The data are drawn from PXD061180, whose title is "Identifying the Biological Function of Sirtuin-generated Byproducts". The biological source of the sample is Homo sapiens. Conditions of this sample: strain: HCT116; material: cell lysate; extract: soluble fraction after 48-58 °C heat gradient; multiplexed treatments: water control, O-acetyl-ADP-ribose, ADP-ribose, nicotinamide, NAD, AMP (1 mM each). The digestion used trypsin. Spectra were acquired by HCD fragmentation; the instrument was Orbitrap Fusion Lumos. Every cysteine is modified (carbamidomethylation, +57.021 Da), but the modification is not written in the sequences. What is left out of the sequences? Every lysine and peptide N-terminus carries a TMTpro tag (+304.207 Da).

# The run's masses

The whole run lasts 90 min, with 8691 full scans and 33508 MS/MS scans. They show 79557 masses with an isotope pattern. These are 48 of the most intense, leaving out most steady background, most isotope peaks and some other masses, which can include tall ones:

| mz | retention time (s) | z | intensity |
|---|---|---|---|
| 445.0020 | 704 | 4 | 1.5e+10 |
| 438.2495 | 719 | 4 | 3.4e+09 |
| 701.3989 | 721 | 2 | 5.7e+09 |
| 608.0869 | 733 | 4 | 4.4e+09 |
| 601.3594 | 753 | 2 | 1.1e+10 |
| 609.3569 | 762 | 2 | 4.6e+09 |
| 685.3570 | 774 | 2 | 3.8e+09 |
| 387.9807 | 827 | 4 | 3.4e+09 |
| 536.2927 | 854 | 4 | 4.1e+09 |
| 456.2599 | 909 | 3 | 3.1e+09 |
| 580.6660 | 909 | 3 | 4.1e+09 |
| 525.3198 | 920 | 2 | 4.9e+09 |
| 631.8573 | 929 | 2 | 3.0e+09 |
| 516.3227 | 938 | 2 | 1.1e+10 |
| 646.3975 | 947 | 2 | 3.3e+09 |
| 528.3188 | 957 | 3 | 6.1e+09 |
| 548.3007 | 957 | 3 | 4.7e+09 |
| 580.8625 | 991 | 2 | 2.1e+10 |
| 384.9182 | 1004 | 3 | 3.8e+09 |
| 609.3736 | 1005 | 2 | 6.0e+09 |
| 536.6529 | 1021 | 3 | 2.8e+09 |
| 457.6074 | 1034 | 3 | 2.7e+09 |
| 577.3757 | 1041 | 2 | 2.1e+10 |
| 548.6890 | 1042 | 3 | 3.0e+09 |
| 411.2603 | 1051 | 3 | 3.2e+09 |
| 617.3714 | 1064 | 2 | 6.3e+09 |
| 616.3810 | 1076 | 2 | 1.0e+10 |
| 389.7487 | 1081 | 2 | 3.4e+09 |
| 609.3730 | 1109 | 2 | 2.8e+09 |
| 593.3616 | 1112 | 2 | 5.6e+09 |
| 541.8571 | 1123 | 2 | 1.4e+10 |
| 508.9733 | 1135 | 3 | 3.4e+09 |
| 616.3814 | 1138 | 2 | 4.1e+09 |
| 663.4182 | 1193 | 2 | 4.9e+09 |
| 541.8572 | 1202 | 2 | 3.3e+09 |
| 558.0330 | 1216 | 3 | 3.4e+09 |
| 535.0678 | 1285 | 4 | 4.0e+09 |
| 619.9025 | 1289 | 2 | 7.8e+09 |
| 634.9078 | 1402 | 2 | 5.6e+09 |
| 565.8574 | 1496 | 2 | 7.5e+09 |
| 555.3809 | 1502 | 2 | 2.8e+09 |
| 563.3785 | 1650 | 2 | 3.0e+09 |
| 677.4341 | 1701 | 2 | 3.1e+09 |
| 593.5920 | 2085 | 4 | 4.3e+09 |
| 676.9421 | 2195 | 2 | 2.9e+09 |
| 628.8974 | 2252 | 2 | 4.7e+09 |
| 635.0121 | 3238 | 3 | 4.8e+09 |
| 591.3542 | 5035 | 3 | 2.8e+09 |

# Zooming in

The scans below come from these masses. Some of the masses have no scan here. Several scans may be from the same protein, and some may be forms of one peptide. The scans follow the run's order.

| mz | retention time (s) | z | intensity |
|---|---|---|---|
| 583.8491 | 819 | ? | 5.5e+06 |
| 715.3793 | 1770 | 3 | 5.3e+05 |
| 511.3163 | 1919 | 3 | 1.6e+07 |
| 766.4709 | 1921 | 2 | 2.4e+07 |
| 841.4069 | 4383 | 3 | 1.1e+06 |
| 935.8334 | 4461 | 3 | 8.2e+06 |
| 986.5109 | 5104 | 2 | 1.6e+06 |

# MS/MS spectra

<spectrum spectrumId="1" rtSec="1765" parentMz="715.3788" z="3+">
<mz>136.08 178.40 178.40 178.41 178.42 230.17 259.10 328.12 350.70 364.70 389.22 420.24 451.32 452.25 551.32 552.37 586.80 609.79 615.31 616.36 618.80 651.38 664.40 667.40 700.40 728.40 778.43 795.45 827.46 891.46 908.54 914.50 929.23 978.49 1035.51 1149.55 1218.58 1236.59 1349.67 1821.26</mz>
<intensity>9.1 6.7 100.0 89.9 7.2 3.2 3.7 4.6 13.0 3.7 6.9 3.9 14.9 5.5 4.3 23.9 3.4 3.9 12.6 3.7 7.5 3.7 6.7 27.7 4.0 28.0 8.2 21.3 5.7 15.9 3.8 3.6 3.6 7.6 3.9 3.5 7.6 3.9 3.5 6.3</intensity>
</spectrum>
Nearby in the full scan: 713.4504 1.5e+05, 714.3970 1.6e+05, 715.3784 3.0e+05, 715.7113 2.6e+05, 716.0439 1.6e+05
Peak identities:
- 451.32: y(1) +K
- 552.37: y(2) +T
- 667.40: y(3) +D
- 795.45: y(4) +Q
- 908.54: y(5) +L
- 452.25: b(1) +M[+15.9949]
- 615.31: b(2) +Y
- 728.40: b(3) +I
- 891.46: b(4) +Y
- 978.49: b(5) +S
- 1035.51: b(6) +G
- 1149.55: b(7) +N
- 1236.59: b(8) +S
- 1349.67: b(9) +L
- 778.43: y(4)-NH3
- 389.22: y(4)-H2O²⁺
- 551.32: b(2)-CH4SO
- 664.40: b(3)-CH4SO
- 827.46: b(4)-CH4SO
- 914.50: b(5)-CH4SO
- 1218.58: b(8)-H2O
- 700.40: a(3)
- 259.10: SGN internal
- 136.08: imm Y
Candidates, best first:
1. M[+15.9949]YIYSGNSLQDTK (prob. 0.99)
Source protein: Phagosome assembly factor 1 (PHAF1, Q9BSU1)

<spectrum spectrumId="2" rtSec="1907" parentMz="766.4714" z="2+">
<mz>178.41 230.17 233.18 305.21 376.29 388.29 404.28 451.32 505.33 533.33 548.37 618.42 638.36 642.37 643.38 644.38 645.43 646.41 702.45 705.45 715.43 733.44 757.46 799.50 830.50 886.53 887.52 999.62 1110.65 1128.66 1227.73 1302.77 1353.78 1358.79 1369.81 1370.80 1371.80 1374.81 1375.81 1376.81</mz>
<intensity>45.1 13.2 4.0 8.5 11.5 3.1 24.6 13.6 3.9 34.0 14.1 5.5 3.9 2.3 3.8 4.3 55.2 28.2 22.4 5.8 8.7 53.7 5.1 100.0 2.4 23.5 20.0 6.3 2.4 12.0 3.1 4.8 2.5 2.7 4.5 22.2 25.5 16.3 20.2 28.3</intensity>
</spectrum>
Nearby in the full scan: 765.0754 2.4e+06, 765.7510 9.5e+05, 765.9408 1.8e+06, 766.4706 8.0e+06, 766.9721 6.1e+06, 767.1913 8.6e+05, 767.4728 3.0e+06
Peak identities:
- 451.32: y(1) +K
- 548.37: y(2) +P
- 645.43: y(3) +P
- 702.45: y(4) +G
- 799.50: y(5) +P
- 886.53: y(6) +S
- 999.62: y(7) +L
- 1128.66: y(8) +E
- 404.28: b(1) +V
- 533.33: b(2) +E
- 646.41: b(3) +L
- 733.44: b(4) +S
- 830.50: b(5) +P
- 887.52: b(6) +G
- 1110.65: y(8)-H2O
- 715.43: b(4)-H2O
- 376.29: a(1)
- 505.33: a(2)
- 618.42: a(3)
- 705.45: a(4)
- 757.46: precursor-H2O²⁺
- 305.21: cleaved tag
Candidates, best first:
1. VELSPGPPK (prob. 0.90)

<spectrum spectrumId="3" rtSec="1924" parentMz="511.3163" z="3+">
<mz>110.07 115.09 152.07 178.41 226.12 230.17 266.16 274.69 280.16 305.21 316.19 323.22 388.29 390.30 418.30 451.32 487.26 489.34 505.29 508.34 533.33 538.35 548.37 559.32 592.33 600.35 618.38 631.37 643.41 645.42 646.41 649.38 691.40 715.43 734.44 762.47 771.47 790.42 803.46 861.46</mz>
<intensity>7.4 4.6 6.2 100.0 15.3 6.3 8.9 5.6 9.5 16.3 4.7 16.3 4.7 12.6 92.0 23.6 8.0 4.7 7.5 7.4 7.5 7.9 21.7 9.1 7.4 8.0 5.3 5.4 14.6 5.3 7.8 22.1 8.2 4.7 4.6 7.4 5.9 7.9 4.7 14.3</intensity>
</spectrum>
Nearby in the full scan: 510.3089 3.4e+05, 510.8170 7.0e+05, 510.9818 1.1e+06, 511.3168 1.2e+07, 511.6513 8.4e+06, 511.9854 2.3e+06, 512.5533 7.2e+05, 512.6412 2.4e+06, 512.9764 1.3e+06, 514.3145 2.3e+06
Peak identities:
- 451.32: y(1) +K
- 548.37: y(2) +P
- 274.69: y(2)²⁺
- 645.42: y(3) +P
- 323.22: y(3)²⁺
- 418.30: b(1) +L
- 646.41: b(3) +LD
- 715.43: b(4)-H2O
- 390.30: a(1)
- 305.21: cleaved tag
Candidates, best first:
1. LLDSPGPPK (prob. 0.85)
2. VELSPGPPK (prob. 0.10)
Different peptides fit this precursor.
Source protein: Transcription elongation factor A protein 3 (TCEA3, O75764)

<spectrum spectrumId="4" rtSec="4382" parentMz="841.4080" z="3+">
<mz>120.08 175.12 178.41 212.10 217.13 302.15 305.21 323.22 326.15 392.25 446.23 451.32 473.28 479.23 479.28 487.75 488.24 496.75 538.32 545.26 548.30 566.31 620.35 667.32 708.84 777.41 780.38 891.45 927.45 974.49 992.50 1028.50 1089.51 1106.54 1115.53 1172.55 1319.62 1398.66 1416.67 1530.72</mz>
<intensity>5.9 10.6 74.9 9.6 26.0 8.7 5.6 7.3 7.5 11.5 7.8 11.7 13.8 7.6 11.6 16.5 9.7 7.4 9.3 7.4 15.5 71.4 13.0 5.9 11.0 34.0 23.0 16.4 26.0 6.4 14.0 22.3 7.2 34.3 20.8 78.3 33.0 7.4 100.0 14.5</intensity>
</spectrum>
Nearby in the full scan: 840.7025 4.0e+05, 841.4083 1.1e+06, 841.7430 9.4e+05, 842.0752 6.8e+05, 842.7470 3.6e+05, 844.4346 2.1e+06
Peak identities:
- 175.12: y(1) +R
- 473.28: y(4) +GLQ
- 620.35: y(5) +F
- 780.38: y(6) +C
- 927.45: y(7) +F
- 1028.50: y(8) +T
- 1115.53: y(9) +S
- 1172.55: y(10) +G
- 1319.62: y(11) +F
- 1416.67: y(12) +P
- 708.84: y(12)²⁺
- 1530.72: y(13) +N
- 392.25: b(1) +S
- 479.28: b(2) +S
- 566.31: b(3) +S
- 777.41: b(5) +PN
- 891.45: b(6) +N
- 992.50: b(7) +T
- 1106.54: b(8) +N
- 1398.66: y(12)-H2O
- 548.30: b(3)-H2O
- 974.49: b(7)-H2O
- 1089.51: b(8)-NH3
- 538.32: a(3)
- 212.10: PN internal
- 302.15: PFG internal
- 326.15: PNN internal
- 120.08: imm F
- 305.21: cleaved tag
Candidates, best first:
1. SSSPNNTNPFGSTFCFGLQR (prob. 0.99)
Source protein: Phagosome assembly factor 1 (PHAF1, Q9BSU1)

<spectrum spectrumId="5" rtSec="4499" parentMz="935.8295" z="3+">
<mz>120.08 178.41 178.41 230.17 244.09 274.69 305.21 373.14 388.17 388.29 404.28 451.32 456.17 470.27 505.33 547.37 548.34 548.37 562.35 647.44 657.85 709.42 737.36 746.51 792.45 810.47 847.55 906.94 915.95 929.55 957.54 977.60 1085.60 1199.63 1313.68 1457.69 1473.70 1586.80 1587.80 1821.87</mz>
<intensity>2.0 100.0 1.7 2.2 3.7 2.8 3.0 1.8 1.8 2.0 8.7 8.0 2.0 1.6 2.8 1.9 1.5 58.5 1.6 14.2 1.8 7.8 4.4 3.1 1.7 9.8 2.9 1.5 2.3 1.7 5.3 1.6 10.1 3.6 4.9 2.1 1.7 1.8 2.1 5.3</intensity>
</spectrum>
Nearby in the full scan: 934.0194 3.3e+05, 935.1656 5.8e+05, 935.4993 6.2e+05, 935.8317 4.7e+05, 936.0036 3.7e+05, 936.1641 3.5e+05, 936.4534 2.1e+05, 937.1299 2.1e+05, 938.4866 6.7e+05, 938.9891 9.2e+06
Peak identities:
- 451.32: y(1) +K
- 548.37: y(2) +P
- 274.69: y(2)²⁺
- 647.44: y(3) +V
- 746.51: y(4) +V
- 847.55: y(5) +T
- 404.28: b(1) +V
- 505.33: b(2) +T
- 562.35: b(3) +G
- 709.42: b(4) +F
- 810.47: b(5) +T
- 957.54: b(6) +F
- 1085.60: b(7) +Q
- 1199.63: b(8) +N
- 1313.68: b(9) +N
- 1473.70: b(10) +C
- 1586.80: b(11) +L
- 792.45: b(5)-H2O
- 929.55: a(6)
- 244.09: NE internal
- 373.14: NEE internal
- 388.17: NCL internal
- 120.08: imm F
- 305.21: cleaved tag
- 1587.80: b(11) isotope
Candidates, best first:
1. VTGFTFQNNCLNEETVVPK (prob. 0.99)
Source protein: Zinc finger protein 7 (ZNF7, P17097)

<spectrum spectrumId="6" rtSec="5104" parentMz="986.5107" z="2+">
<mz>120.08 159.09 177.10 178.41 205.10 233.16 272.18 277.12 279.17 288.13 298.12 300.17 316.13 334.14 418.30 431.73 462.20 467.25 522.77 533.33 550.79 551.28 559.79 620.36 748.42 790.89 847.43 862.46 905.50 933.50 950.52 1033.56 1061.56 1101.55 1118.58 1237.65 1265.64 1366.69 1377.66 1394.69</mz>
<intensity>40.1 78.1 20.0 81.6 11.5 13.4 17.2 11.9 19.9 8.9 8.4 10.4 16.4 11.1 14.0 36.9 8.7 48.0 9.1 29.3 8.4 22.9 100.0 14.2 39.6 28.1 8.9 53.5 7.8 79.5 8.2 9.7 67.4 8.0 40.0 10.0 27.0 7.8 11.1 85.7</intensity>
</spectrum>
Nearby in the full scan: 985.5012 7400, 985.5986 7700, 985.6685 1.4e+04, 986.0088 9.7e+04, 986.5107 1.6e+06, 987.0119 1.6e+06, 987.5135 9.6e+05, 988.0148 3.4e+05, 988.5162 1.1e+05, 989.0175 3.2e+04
Peak identities:
- 279.17: y(2) +FL
- 418.30: b(1) +L
- 533.33: b(2) +D
- 620.36: b(3) +S
- 748.42: b(4) +Q
- 862.46: b(5) +N
- 933.50: b(6) +A
- 1061.56: b(7) +Q
- 1118.58: b(8) +G
- 1265.64: b(9) +F
- 1394.69: b(10) +E
- 1101.55: b(8)-NH3
- 1377.66: b(10)-NH3
- 905.50: a(6)
- 1033.56: a(7)
- 1237.65: a(9)
- 1366.69: a(10)
- 177.10: GF-CO internal
- 205.10: GF internal
- 272.18: WL-CO internal
- 277.12: FE internal
- 288.13: EW-CO internal
- 298.12: EW-H2O internal
- 300.17: WL internal
- 316.13: EW internal
- 334.14: GFE internal
- 462.20: QGFE internal
- 120.08: imm F
- 159.09: imm W
Candidates, best first:
1. LDSQNAQGFEWLFL (prob. 0.99)
Source protein: Twinfilin-2 (TWF2, Q6IBS0)

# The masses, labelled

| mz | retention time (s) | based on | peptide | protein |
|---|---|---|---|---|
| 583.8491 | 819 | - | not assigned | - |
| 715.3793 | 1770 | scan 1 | M[+15.9949]YIYSGNSLQDTK | PHAF1 |
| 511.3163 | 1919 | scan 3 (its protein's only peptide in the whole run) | LLDSPGPPK | TCEA3 (rests on one peptide) |
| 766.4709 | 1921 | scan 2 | VELSPGPPK | - |
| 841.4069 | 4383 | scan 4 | SSSPNNTNPFGSTFCFGLQR | PHAF1 |
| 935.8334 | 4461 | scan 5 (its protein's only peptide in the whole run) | VTGFTFQNNCLNEETVVPK | ZNF7 (rests on one peptide) |
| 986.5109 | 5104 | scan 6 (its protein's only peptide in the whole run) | LDSQNAQGFEWLFL | TWF2 (rests on one peptide) |

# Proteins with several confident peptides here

- Scans 1 and 4: 2 peptides of Phagosome assembly factor 1 (PHAF1, Q9BSU1). These scans cover residues 171-183 and 371-390 of its 422 residues.